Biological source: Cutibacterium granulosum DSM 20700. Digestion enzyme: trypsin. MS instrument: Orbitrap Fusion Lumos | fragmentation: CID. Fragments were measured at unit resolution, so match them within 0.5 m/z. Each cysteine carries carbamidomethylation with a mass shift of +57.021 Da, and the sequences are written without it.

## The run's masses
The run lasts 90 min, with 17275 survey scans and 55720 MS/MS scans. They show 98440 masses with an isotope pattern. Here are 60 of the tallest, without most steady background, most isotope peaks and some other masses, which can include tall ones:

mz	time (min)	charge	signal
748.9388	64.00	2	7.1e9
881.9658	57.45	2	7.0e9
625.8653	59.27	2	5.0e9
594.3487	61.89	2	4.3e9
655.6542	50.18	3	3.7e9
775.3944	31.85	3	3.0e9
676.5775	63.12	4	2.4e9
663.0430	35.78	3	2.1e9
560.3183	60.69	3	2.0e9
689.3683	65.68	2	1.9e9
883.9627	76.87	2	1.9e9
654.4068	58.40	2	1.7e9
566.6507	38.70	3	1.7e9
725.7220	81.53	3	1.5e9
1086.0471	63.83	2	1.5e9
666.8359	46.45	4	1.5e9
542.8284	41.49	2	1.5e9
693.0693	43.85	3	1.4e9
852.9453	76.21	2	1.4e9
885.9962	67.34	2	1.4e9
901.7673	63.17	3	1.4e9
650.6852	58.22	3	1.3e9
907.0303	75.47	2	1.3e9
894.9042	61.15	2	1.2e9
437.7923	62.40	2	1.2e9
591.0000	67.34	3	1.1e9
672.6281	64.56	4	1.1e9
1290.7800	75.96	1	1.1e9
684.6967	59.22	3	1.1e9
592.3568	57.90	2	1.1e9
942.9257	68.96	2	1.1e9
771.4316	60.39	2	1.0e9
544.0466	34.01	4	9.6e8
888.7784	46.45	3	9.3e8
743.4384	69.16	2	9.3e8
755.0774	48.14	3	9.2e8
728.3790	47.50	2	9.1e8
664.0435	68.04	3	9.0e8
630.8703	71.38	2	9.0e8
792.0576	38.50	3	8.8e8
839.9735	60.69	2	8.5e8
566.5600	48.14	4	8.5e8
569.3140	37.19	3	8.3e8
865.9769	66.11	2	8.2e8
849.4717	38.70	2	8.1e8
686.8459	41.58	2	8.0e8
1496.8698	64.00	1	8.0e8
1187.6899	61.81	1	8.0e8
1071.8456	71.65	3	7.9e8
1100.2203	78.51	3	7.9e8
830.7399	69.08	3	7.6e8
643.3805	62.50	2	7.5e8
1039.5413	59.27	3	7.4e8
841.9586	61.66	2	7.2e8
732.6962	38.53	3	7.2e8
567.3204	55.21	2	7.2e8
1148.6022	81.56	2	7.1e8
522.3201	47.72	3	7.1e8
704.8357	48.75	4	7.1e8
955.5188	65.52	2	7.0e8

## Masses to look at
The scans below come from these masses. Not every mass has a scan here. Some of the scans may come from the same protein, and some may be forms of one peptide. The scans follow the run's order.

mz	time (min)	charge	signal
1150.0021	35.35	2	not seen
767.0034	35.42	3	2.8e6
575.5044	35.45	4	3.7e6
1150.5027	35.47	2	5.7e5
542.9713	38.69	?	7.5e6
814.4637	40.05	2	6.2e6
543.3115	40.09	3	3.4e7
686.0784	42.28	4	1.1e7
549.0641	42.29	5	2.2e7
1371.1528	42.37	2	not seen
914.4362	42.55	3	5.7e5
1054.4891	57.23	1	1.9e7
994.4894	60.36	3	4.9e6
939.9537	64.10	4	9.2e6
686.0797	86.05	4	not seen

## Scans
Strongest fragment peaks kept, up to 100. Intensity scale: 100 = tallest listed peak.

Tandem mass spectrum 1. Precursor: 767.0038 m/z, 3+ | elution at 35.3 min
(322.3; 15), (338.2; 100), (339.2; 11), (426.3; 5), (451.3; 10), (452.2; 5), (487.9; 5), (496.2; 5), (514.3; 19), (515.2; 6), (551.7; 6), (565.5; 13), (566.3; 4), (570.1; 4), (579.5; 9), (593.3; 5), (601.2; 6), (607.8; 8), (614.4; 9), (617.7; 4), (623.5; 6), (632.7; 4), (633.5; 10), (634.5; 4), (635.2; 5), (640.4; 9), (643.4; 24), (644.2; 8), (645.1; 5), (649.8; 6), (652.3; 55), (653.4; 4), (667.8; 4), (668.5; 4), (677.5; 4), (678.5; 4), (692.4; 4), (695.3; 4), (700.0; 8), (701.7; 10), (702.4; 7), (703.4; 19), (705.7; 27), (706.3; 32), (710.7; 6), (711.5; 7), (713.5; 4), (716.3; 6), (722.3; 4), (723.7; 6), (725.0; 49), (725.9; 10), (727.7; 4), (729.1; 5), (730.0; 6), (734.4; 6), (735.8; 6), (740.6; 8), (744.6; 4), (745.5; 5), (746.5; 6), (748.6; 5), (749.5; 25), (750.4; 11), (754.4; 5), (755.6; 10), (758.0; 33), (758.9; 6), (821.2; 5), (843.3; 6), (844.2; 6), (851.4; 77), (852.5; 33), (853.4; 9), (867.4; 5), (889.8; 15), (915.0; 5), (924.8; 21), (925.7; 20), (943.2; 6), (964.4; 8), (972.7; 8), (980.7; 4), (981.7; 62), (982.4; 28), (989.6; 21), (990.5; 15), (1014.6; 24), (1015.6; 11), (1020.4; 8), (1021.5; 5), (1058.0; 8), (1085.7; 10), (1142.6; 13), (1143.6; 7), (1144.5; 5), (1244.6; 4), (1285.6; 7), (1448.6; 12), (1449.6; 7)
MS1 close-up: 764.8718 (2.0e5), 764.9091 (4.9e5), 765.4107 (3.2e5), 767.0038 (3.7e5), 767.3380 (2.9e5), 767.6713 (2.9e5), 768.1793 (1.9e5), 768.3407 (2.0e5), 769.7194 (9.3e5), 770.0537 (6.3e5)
Likeliest peptide: IAHEYMCDHGAYPSTLDYR, probability 99%
Protein: Methionine aminopeptidase (map, U1EVP3)
Peak assignments: y2 (338.2) | y6 (754.4) | y7 (851.4) | y8 (1014.6) | y10 (1142.6) | y11^2+ (640.4) | y15^2+ (924.8) | y16^2+ (989.6) | y17^2+ (1058.0) | y17^3+ (705.7) | b3 (322.3) | b4 (451.3) | b5 (614.4) | b6 (745.5) | b8 (1020.4) | b9^2+ (579.5) | b10^2+ (607.8) | b11 (1285.6) | b11^2+ (643.4) | b12 (1448.6) | b12^2+ (725.0) | b15^2+ (867.4) | b17^2+ (981.7) | y7 iso1 (852.5) | y8 iso1 (1015.6) | b8 iso1 (1021.5) | y10 iso1 (1143.6) | b12 iso1 (1449.6)

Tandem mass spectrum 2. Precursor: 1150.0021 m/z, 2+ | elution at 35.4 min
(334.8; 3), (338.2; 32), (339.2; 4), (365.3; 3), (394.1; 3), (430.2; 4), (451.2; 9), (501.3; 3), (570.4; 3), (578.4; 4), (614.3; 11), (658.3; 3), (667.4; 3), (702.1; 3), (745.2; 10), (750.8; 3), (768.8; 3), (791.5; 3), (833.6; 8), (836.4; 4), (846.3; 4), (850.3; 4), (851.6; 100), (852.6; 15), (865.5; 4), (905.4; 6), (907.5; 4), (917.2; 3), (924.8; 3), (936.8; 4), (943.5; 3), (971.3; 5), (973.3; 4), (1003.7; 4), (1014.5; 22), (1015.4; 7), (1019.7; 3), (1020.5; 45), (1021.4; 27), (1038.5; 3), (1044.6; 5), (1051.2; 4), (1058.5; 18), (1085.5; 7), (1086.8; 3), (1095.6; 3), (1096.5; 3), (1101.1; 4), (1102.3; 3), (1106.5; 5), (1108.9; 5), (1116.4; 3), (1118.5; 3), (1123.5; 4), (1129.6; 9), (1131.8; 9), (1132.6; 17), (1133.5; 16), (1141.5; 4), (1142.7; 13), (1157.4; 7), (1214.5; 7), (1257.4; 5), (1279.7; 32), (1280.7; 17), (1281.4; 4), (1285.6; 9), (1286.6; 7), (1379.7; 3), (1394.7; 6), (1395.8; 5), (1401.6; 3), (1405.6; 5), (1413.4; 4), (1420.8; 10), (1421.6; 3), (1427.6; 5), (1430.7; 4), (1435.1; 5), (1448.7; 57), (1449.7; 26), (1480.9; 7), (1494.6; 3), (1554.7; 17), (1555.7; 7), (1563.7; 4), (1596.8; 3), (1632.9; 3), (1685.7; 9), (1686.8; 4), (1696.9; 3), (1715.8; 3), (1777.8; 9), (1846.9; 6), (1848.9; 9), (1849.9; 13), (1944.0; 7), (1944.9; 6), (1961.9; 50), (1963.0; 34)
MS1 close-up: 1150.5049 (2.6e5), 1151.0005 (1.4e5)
The same neutral mass as scan 1, in a different charge state and at about the same time. The peaks in common include scan 1's b6, b8, b11, b12, y2, y7, y8 and y10.
Likeliest peptide: IAHEYMCDHGAYPSTLDYR, probability 99%
Protein: Methionine aminopeptidase (map, U1EVP3)
Peak assignments: y2 (338.2) | y5 (667.4) | y7 (851.6) | y8 (1014.5) | y9 (1085.5) | y10 (1142.7) | y11 (1279.7) | y12 (1394.7) | y13 (1554.7) | y14 (1685.7) | y15 (1848.9) | b4 (451.2) | b5 (614.3) | b6 (745.2) | b7 (905.4) | b8 (1020.5) | b9 (1157.4) | b10 (1214.5) | b11 (1285.6) | b12 (1448.7) | b16 (1846.9) | b17 (1961.9) | y7-H2O (833.6) | b12-H2O (1430.7) | b15-H2O (1715.8) | a9 (1129.6) | y7 iso1 (852.6) | y8 iso1 (1015.4) | b8 iso1 (1021.4) | y11 iso1 (1280.7) | b11 iso1 (1286.6) | y12 iso1 (1395.8) | b12 iso1 (1449.7) | y13 iso1 (1555.7) | y14 iso1 (1686.8) | b17 iso1 (1963.0)

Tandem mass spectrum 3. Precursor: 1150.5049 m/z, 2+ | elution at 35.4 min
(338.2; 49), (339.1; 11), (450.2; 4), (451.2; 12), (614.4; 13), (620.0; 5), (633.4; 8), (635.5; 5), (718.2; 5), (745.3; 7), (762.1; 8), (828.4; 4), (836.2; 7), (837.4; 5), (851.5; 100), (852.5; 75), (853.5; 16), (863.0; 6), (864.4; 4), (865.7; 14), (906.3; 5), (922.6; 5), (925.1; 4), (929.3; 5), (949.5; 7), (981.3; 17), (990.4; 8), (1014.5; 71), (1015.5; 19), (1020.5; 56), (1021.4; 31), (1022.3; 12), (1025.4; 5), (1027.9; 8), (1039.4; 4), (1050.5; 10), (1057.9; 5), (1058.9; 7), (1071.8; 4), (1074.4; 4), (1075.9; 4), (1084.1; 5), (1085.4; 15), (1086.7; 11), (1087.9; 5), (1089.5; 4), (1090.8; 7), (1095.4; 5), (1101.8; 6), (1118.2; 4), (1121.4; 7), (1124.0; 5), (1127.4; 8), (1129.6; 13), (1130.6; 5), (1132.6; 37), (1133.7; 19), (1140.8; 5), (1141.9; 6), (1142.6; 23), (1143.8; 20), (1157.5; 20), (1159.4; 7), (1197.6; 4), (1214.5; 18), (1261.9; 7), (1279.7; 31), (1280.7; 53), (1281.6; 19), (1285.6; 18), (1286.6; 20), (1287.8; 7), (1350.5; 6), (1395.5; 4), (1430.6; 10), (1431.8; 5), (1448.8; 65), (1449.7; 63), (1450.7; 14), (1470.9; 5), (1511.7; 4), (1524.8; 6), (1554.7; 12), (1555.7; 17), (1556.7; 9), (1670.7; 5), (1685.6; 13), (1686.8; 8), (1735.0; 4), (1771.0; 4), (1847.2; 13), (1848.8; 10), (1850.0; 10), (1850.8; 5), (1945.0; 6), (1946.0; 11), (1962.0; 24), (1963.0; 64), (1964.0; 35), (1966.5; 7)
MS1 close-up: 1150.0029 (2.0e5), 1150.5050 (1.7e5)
Likeliest peptide: IAHEYMCDHGAYPSTLDYR picked at isotope +1, probability 99%
Protein: Methionine aminopeptidase (map, U1EVP3)
Peak assignments: y2 (338.2) | y7 (851.5) | y8 (1014.5) | y10 (1142.6) | y11 (1279.7) | y13 (1554.7) | y14 (1685.6) | y15 (1848.8) | y15^2+ (925.1) | b4 (451.2) | b5 (614.4) | b6 (745.3) | b8 (1020.5) | b9 (1157.5) | b10 (1214.5) | b11 (1285.6) | b12 (1448.8) | b17 (1962.0) | b12-H2O (1430.6) | y8 iso1 (1015.5) | b8 iso1 (1021.4) | y10 iso1 (1143.8) | b12 iso1 (1449.7) | y14 iso1 (1686.8)

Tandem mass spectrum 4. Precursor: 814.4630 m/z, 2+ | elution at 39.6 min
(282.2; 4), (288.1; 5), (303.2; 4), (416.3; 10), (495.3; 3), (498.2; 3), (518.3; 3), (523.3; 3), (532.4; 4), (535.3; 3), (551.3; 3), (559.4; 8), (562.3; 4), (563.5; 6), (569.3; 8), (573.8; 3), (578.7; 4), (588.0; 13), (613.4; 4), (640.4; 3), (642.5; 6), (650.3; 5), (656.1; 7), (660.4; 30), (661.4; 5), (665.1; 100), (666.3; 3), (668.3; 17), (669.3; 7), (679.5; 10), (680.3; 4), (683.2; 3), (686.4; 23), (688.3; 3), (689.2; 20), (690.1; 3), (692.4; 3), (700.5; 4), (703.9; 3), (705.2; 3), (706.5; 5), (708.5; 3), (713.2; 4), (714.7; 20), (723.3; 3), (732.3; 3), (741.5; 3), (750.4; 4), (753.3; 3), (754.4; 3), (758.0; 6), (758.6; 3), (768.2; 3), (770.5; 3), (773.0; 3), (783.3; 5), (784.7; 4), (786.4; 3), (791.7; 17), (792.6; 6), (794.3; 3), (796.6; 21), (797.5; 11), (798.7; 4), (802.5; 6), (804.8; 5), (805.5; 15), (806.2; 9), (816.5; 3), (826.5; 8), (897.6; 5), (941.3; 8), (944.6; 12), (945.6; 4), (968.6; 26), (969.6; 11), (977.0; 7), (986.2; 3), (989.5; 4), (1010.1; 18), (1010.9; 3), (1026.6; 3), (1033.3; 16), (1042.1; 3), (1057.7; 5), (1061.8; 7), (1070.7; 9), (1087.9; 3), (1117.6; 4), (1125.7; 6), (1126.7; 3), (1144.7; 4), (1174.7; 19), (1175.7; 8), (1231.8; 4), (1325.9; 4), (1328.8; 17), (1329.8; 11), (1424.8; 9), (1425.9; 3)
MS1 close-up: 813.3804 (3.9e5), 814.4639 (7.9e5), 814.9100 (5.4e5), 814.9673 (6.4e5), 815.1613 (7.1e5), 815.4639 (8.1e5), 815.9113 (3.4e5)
Likeliest peptide: LSVPSSIQRPPYVGK, probability 99%
Protein: Methionine aminopeptidase (map, U1EVP3)
Peak assignments: y3 (303.2) | y5 (563.5) | y6 (660.4) | y7 (816.5) | y8 (944.6) | y9 (1057.7) | y12 (1328.8) | y12^2+ (665.1) | y13^2+ (714.7) | y14^2+ (758.0) | b9 (968.6) | b12 (1325.9) | b13 (1424.8) | y6-H2O (642.5) | b3-H2O (282.2) | precursor-H2O^2+ (805.5) | y6 iso1 (661.4) | y8 iso1 (945.6) | b9 iso1 (969.6) | y12 iso1 (1329.8) | b13 iso1 (1425.9)

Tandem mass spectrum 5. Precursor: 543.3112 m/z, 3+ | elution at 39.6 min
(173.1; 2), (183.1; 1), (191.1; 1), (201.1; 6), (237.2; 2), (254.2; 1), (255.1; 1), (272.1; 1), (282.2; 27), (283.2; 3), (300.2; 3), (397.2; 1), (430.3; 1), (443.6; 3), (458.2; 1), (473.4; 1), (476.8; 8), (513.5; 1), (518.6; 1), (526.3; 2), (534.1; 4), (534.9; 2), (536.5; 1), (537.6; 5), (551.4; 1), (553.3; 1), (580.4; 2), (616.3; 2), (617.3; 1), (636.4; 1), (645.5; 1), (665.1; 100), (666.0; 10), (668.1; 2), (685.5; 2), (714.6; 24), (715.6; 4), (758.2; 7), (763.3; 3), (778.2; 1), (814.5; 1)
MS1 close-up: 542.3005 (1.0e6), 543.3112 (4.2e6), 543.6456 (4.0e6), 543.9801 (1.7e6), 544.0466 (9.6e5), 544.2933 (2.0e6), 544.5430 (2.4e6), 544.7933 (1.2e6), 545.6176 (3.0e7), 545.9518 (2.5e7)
Same neutral mass as scan 4, in a different charge state and at about the same time. Recurring here: scan 4's y12^2+, y13^2+ and y14^2+.
Likeliest peptide: LSVPSSIQRPPYVGK, probability 90%
Protein: Methionine aminopeptidase (map, U1EVP3)
Peak assignments: y11^2+ (616.3) | y12^2+ (665.1) | y12^3+ (443.6) | y13^2+ (714.6) | y14^2+ (758.2) | b2 (201.1) | b3 (300.2) | a2 (173.1) | b3-H2O or y5^2+ (282.2) | precursor-H2O^3+ (537.6)

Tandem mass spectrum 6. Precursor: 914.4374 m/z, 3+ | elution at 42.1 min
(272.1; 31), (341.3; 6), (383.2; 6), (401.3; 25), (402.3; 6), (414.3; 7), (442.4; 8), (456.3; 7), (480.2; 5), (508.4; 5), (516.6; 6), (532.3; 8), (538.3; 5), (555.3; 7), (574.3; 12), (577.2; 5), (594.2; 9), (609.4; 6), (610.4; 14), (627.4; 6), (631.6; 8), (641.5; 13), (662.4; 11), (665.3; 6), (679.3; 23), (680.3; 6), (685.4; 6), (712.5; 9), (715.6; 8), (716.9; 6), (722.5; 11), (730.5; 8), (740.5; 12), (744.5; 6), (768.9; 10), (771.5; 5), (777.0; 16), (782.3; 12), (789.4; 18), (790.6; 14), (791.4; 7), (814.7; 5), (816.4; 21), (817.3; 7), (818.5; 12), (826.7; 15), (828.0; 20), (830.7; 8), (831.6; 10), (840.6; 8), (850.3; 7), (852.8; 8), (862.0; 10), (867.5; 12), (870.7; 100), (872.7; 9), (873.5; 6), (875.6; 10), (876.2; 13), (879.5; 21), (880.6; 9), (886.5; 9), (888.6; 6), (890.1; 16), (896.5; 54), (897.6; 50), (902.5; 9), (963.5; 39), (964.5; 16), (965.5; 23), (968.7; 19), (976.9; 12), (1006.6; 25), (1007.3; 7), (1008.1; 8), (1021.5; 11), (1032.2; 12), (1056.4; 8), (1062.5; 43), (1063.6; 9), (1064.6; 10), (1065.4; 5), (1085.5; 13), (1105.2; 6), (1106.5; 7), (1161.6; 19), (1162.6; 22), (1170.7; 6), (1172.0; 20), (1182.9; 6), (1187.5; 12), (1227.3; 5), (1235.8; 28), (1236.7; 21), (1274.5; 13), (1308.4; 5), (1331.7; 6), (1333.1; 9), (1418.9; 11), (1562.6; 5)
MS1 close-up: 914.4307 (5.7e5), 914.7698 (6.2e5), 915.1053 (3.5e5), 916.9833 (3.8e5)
Likeliest peptide: DYTGHGVHTAFHSGLVVFHYDEPR, probability 99%
Protein: Methionine aminopeptidase (map, U1EVP3)
Peak assignments: y2 (272.1) | y3 (401.3) | y5 (679.3) | y6 (816.4) | y7 (963.5) | y8 (1062.5) | y9 (1161.6) | y11 (1331.7) | y12 (1418.9) | y17^2+ (1006.6) | y23^3+ (876.2) | b5 (574.3) | b8 (867.5) | b16^2+ (840.6) | b17^2+ (890.1) | b19^2+ (1032.2) | b22^2+ (1235.8) | y3-H2O (383.2) | b10-H2O (1021.5) | b16-H2O^2+ (831.6) | b12^2+ or y5-NH3 (662.4) | y3 iso1 (402.3) | y5 iso1 (680.3) | y6 iso1 (817.3) | y7 iso1 (964.5) | y8 iso1 (1063.6)

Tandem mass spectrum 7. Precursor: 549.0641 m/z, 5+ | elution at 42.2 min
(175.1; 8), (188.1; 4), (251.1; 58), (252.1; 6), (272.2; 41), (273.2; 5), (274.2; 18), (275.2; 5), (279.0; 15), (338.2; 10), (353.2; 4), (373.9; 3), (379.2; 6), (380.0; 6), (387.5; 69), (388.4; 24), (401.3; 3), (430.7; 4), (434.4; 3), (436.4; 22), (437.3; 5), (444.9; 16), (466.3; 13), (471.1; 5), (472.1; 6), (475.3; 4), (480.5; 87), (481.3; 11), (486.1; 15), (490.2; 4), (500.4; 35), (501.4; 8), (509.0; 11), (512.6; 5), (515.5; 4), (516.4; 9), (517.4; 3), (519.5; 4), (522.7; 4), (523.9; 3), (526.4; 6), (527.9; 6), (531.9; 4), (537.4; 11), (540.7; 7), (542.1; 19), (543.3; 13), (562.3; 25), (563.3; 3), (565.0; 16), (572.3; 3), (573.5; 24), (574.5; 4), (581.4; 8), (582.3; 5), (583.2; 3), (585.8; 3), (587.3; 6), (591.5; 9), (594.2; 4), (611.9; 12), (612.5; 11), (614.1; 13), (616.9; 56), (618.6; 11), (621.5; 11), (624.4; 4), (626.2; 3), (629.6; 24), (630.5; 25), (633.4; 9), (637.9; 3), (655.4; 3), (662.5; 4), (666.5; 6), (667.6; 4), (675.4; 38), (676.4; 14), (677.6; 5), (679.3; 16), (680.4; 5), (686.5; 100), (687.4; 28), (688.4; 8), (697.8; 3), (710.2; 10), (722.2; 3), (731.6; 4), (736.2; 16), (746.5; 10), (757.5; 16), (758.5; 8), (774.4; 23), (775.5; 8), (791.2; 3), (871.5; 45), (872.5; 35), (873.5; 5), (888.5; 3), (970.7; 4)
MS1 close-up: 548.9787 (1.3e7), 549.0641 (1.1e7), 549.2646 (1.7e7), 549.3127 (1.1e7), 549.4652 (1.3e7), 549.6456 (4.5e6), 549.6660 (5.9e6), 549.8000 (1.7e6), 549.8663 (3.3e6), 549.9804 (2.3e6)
The same neutral mass as scan 6, at another charge and at about the same time. The peaks in common include scan 6's y2, y3 and y5.
Likeliest peptide: DYTGHGVHTAFHSGLVVFHYDEPR, probability 99%
Protein: Methionine aminopeptidase (map, U1EVP3)
Peak assignments: y1 (175.1) | y2 (272.2) | y3 (401.3) | y4 (516.4) | y5 (679.3) | y12^2+ (710.2) | b2 (279.0) | b3 (380.0) | a2 (251.1) | y4 iso1 (517.4) | y5 iso1 (680.4)

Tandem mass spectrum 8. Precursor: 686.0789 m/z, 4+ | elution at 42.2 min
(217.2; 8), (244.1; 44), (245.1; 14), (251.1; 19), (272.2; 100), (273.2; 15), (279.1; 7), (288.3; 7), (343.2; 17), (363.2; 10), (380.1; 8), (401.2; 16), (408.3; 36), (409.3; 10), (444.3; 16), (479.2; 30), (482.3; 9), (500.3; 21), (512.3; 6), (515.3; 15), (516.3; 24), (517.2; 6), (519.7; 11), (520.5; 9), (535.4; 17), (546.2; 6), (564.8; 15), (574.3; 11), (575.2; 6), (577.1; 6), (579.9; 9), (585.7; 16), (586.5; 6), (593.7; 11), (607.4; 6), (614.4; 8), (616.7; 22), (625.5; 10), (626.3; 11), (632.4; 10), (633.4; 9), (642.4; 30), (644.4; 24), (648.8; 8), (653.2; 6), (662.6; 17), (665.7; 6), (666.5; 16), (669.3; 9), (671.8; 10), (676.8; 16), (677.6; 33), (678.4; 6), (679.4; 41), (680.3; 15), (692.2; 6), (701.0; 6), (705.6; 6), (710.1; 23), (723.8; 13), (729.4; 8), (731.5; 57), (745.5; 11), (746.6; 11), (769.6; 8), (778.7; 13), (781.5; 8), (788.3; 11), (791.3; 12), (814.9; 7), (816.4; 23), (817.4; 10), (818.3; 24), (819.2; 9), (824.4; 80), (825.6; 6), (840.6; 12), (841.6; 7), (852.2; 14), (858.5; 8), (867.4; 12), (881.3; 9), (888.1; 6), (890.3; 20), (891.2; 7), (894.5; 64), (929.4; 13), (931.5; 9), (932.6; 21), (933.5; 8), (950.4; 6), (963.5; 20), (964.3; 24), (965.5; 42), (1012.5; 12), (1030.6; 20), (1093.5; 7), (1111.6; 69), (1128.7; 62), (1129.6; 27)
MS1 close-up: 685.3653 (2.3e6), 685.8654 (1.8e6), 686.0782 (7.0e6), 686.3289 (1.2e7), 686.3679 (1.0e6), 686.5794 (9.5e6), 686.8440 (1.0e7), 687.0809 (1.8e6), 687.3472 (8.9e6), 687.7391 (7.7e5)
The same neutral mass as scan 7, in a different charge state and at about the same time. Recurring here: that scan's b2, b3, y2, y3, y4, y5 and y12^2+.
Likeliest peptide: DYTGHGVHTAFHSGLVVFHYDEPR, probability 99%
Protein: Methionine aminopeptidase (map, U1EVP3)
Peak assignments: y2 (272.2) | y3 (401.2) | y4 (516.3) | y5 (679.4) | y6 (816.4) | y7 (963.5) | y7^2+ (482.3) | y11^2+ (666.5) | y12^2+ (710.1) | y13^2+ (778.7) | y14^2+ (852.2) | b2 (279.1) | b3 (380.1) | b5 (574.3) | b8 (867.4) | b15^2+ (791.3) | b16^2+ (840.6) | b22^3+ (824.4) | y12-H2O^2+ (701.0) | b9-H2O (950.4) | a2 (251.1) | a5 (546.2) | y4 iso1 (517.2) | y5 iso1 (680.3) | y6 iso1 (817.4)

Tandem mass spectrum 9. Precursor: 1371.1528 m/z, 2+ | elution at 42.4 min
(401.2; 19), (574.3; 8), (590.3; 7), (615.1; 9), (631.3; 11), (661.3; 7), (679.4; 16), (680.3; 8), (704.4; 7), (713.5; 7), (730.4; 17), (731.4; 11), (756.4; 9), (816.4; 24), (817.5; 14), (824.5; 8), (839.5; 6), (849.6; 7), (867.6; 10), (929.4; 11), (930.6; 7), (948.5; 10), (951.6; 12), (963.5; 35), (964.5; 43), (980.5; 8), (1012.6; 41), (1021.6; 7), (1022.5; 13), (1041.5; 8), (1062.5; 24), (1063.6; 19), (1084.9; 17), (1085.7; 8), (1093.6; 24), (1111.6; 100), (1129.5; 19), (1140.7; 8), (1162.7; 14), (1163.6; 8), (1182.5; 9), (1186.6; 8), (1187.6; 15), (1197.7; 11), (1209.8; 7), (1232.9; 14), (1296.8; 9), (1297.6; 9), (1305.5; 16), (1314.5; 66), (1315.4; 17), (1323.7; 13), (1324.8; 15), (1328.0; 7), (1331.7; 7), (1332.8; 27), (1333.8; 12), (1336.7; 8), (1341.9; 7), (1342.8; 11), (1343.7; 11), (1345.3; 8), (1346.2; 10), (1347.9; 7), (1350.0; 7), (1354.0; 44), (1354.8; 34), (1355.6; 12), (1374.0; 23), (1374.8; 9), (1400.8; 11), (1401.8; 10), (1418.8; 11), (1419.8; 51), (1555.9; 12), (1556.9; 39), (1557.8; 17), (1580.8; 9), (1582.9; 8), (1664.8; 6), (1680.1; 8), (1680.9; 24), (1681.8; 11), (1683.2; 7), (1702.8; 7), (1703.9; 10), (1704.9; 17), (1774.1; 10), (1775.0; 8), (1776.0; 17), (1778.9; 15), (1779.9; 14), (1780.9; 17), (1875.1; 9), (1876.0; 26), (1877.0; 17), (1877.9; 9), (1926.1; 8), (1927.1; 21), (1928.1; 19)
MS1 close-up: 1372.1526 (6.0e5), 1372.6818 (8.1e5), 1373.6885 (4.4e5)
Same neutral mass as scan 6, in a different charge state and at about the same time. Recurring here: scan 6's b5, y3, y5, y6, y7, y8, y11 and y12.
Likeliest peptide: DYTGHGVHTAFHSGLVVFHYDEPR, probability 99%
Protein: Methionine aminopeptidase (map, U1EVP3)
Peak assignments: y3 (401.2) | y5 (679.4) | y6 (816.4) | y7 (963.5) | y8 (1062.5) | y11 (1331.7) | y12 (1418.8) | y13 (1555.9) | y14 (1702.8) | y16 (1875.1) | b5 (574.3) | b6 (631.3) | b7 (730.4) | b11 (1186.6) | b12 (1323.7) | b15 (1580.8) | b17 (1778.9) | b18 (1926.1) | y5-H2O (661.3) | b10-H2O (1021.6) | a8 (839.5) | y5 iso1 (680.3) | y6 iso1 (817.5) | y8 iso1 (1063.6) | b17 iso1 (1779.9)

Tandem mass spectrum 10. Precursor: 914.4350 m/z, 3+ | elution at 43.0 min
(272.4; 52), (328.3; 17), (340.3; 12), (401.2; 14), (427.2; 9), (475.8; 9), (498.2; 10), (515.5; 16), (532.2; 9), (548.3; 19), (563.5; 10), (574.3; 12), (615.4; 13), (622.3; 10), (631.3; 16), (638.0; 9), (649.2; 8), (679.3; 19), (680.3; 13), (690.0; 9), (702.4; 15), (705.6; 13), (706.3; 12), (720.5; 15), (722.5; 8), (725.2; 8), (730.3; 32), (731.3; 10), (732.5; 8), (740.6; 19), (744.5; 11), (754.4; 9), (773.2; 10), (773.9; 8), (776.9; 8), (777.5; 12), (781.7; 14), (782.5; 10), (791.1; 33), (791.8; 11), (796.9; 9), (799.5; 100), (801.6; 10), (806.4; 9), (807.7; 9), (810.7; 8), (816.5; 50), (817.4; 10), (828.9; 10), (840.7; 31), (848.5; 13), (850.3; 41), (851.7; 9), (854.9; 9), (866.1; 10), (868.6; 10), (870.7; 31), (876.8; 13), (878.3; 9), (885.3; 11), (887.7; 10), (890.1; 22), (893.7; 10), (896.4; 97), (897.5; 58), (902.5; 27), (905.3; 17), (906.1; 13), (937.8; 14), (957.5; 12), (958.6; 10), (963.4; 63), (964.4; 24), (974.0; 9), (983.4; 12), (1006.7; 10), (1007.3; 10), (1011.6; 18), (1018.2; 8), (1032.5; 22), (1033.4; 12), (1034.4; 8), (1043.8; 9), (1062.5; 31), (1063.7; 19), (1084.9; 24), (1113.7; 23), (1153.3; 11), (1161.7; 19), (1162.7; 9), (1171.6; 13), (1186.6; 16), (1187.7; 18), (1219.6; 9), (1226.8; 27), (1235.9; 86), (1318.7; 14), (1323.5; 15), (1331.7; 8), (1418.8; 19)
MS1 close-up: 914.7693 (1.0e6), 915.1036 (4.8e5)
The same neutral mass as scan 7, at another charge. Recurring here: that scan's y2, y3 and y5.
Likeliest peptide: DYTGHGVHTAFHSGLVVFHYDEPR, probability 99%
Protein: Methionine aminopeptidase (map, U1EVP3)
Peak assignments: y2 (272.4) | y3 (401.2) | y5 (679.3) | y6 (816.5) | y7 (963.4) | y8 (1062.5) | y9 (1161.7) | y10^2+ (638.0) | y11 (1331.7) | y12 (1418.8) | y15^2+ (887.7) | y17^2+ (1006.7) | y19^2+ (1084.9) | y20^2+ (1153.3) | b5 (574.3) | b6 (631.3) | b7 (730.3) | b11 (1186.6) | b12 (1323.5) | b15^2+ (791.1) | b16^2+ (840.7) | b17^2+ (890.1) | b20^2+ (1113.7) | b22^2+ (1235.9) | b7 iso1 (731.3) | y6 iso1 (817.4) | y7 iso1 (964.4) | y9 iso1 (1162.7)

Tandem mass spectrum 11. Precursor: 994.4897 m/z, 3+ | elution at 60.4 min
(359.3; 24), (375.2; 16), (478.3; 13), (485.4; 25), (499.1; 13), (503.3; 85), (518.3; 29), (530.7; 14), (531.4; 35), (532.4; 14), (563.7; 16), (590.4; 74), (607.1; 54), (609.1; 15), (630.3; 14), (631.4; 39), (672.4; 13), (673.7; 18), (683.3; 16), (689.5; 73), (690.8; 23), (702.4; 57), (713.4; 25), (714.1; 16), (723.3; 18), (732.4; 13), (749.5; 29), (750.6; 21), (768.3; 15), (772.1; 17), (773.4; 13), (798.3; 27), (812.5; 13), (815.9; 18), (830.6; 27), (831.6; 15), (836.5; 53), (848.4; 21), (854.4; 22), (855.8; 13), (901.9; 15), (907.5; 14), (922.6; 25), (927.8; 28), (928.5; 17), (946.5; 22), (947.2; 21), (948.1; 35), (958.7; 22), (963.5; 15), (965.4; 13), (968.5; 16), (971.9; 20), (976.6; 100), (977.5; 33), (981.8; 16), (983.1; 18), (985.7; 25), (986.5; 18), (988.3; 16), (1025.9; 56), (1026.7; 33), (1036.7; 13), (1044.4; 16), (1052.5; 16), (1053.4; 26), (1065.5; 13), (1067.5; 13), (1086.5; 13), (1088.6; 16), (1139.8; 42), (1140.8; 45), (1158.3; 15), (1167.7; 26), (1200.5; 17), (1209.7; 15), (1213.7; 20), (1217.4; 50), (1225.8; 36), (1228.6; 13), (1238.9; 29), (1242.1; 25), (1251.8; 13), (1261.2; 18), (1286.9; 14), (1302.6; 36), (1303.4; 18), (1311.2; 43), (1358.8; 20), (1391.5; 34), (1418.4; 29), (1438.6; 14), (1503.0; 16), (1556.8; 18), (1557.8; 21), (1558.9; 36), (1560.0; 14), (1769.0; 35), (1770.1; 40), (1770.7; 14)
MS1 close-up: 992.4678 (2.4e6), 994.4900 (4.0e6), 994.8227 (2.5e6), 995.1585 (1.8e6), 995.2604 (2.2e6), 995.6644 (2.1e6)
Likeliest peptide: SICTSVNDVICHGIPDAR(cit)PLEDGDIVK, probability 20%; else SICTSVN(deam)DVICHGIPDARPLEDGDIVK, probability 15%; else something else, probability 65%
Protein: Methionine aminopeptidase (map, U1EVP3), if the peptide is right
Peak assignments under the best match: y3 (359.3) | y5 (531.4) | y9 (985.7) | y11 (1213.7) | y17^2+ (947.2) | y19^2+ (1053.4) | y21^2+ (1167.7) | y22^2+ (1217.4) | y24^2+ (1311.2) | y25^2+ (1391.5) | b9 (976.6) | b14 (1556.8) | b16 (1769.0) | b26^2+ (1418.4) | b6-H2O (630.3) | y13^2+ or b13-H2O^2+ (713.4) | y5 iso1 (532.4) | b9 iso1 (977.5) | b14 iso1 (1557.8) | b16 iso1 (1770.1)

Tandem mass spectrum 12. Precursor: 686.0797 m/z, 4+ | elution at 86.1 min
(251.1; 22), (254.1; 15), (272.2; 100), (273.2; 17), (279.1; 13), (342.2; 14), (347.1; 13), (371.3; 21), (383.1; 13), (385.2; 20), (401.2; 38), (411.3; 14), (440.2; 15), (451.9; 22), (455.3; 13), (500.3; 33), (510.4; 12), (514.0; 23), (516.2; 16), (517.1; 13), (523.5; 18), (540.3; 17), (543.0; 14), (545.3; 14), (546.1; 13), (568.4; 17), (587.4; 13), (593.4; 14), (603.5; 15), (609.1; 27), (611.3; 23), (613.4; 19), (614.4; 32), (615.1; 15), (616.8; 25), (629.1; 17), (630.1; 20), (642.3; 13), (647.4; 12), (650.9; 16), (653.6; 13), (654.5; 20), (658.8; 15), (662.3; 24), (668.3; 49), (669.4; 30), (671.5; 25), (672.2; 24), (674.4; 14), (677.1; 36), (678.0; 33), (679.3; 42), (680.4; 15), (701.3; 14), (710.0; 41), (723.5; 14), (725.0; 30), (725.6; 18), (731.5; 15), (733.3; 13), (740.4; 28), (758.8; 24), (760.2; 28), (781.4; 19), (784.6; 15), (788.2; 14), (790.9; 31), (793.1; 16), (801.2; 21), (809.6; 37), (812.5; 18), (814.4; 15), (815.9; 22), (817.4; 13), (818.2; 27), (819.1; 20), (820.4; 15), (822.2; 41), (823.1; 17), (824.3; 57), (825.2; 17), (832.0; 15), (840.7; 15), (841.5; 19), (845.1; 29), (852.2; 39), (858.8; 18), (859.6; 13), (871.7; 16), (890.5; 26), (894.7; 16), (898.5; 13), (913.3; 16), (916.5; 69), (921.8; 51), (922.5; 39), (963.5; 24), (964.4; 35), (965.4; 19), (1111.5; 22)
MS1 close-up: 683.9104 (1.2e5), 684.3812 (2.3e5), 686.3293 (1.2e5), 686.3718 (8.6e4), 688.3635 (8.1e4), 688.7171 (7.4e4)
Same neutral mass as scan 6, at another charge, but 44 min later. Shared peaks include that scan's b16^2+, y2, y3 and y5.
Likeliest peptide: DYTGHGVHTAFHSGLVVFHYDEPR, probability 99%
Protein: Methionine aminopeptidase (map, U1EVP3)
Peak assignments: y2 (272.2) | y3 (401.2) | y4 (516.2) | y5 (679.3) | y12^2+ (710.0) | y14^2+ (852.2) | b2 (279.1) | b15^2+ (790.9) | b16^2+ (840.7) | b22^3+ (824.3) | a2 (251.1) | b12^2+ or y5-NH3 (662.3) | y7 or b18^2+ (963.5) | y5 iso1 (680.4)

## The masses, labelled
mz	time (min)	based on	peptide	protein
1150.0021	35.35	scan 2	IAHEYMCDHGAYPSTLDYR	map
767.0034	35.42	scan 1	IAHEYMCDHGAYPSTLDYR	map
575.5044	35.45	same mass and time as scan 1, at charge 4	IAHEYMCDHGAYPSTLDYR	map
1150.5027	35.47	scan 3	IAHEYMCDHGAYPSTLDYR picked at isotope +1	map
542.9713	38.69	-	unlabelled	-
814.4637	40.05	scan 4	LSVPSSIQRPPYVGK	map
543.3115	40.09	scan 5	LSVPSSIQRPPYVGK	map
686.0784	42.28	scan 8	DYTGHGVHTAFHSGLVVFHYDEPR	map
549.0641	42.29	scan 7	DYTGHGVHTAFHSGLVVFHYDEPR	map
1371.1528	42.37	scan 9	DYTGHGVHTAFHSGLVVFHYDEPR	map
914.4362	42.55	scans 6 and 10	DYTGHGVHTAFHSGLVVFHYDEPR	map
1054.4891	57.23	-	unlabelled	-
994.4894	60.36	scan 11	SICTSVNDVICHGIPDAR(cit)PLEDGDIVK (only a guess)	map, if the peptide is right
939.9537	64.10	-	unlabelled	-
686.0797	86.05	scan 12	DYTGHGVHTAFHSGLVVFHYDEPR	map

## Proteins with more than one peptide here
- Scans 1, 2, 3, 4, 5, 6, 7, 8, 9, 10 and 12: 3 peptides of Methionine aminopeptidase (map, U1EVP3). These scans cover residues 13-27, 78-96 and 199-222 of its 284 residues. Scan 11 may belong here too.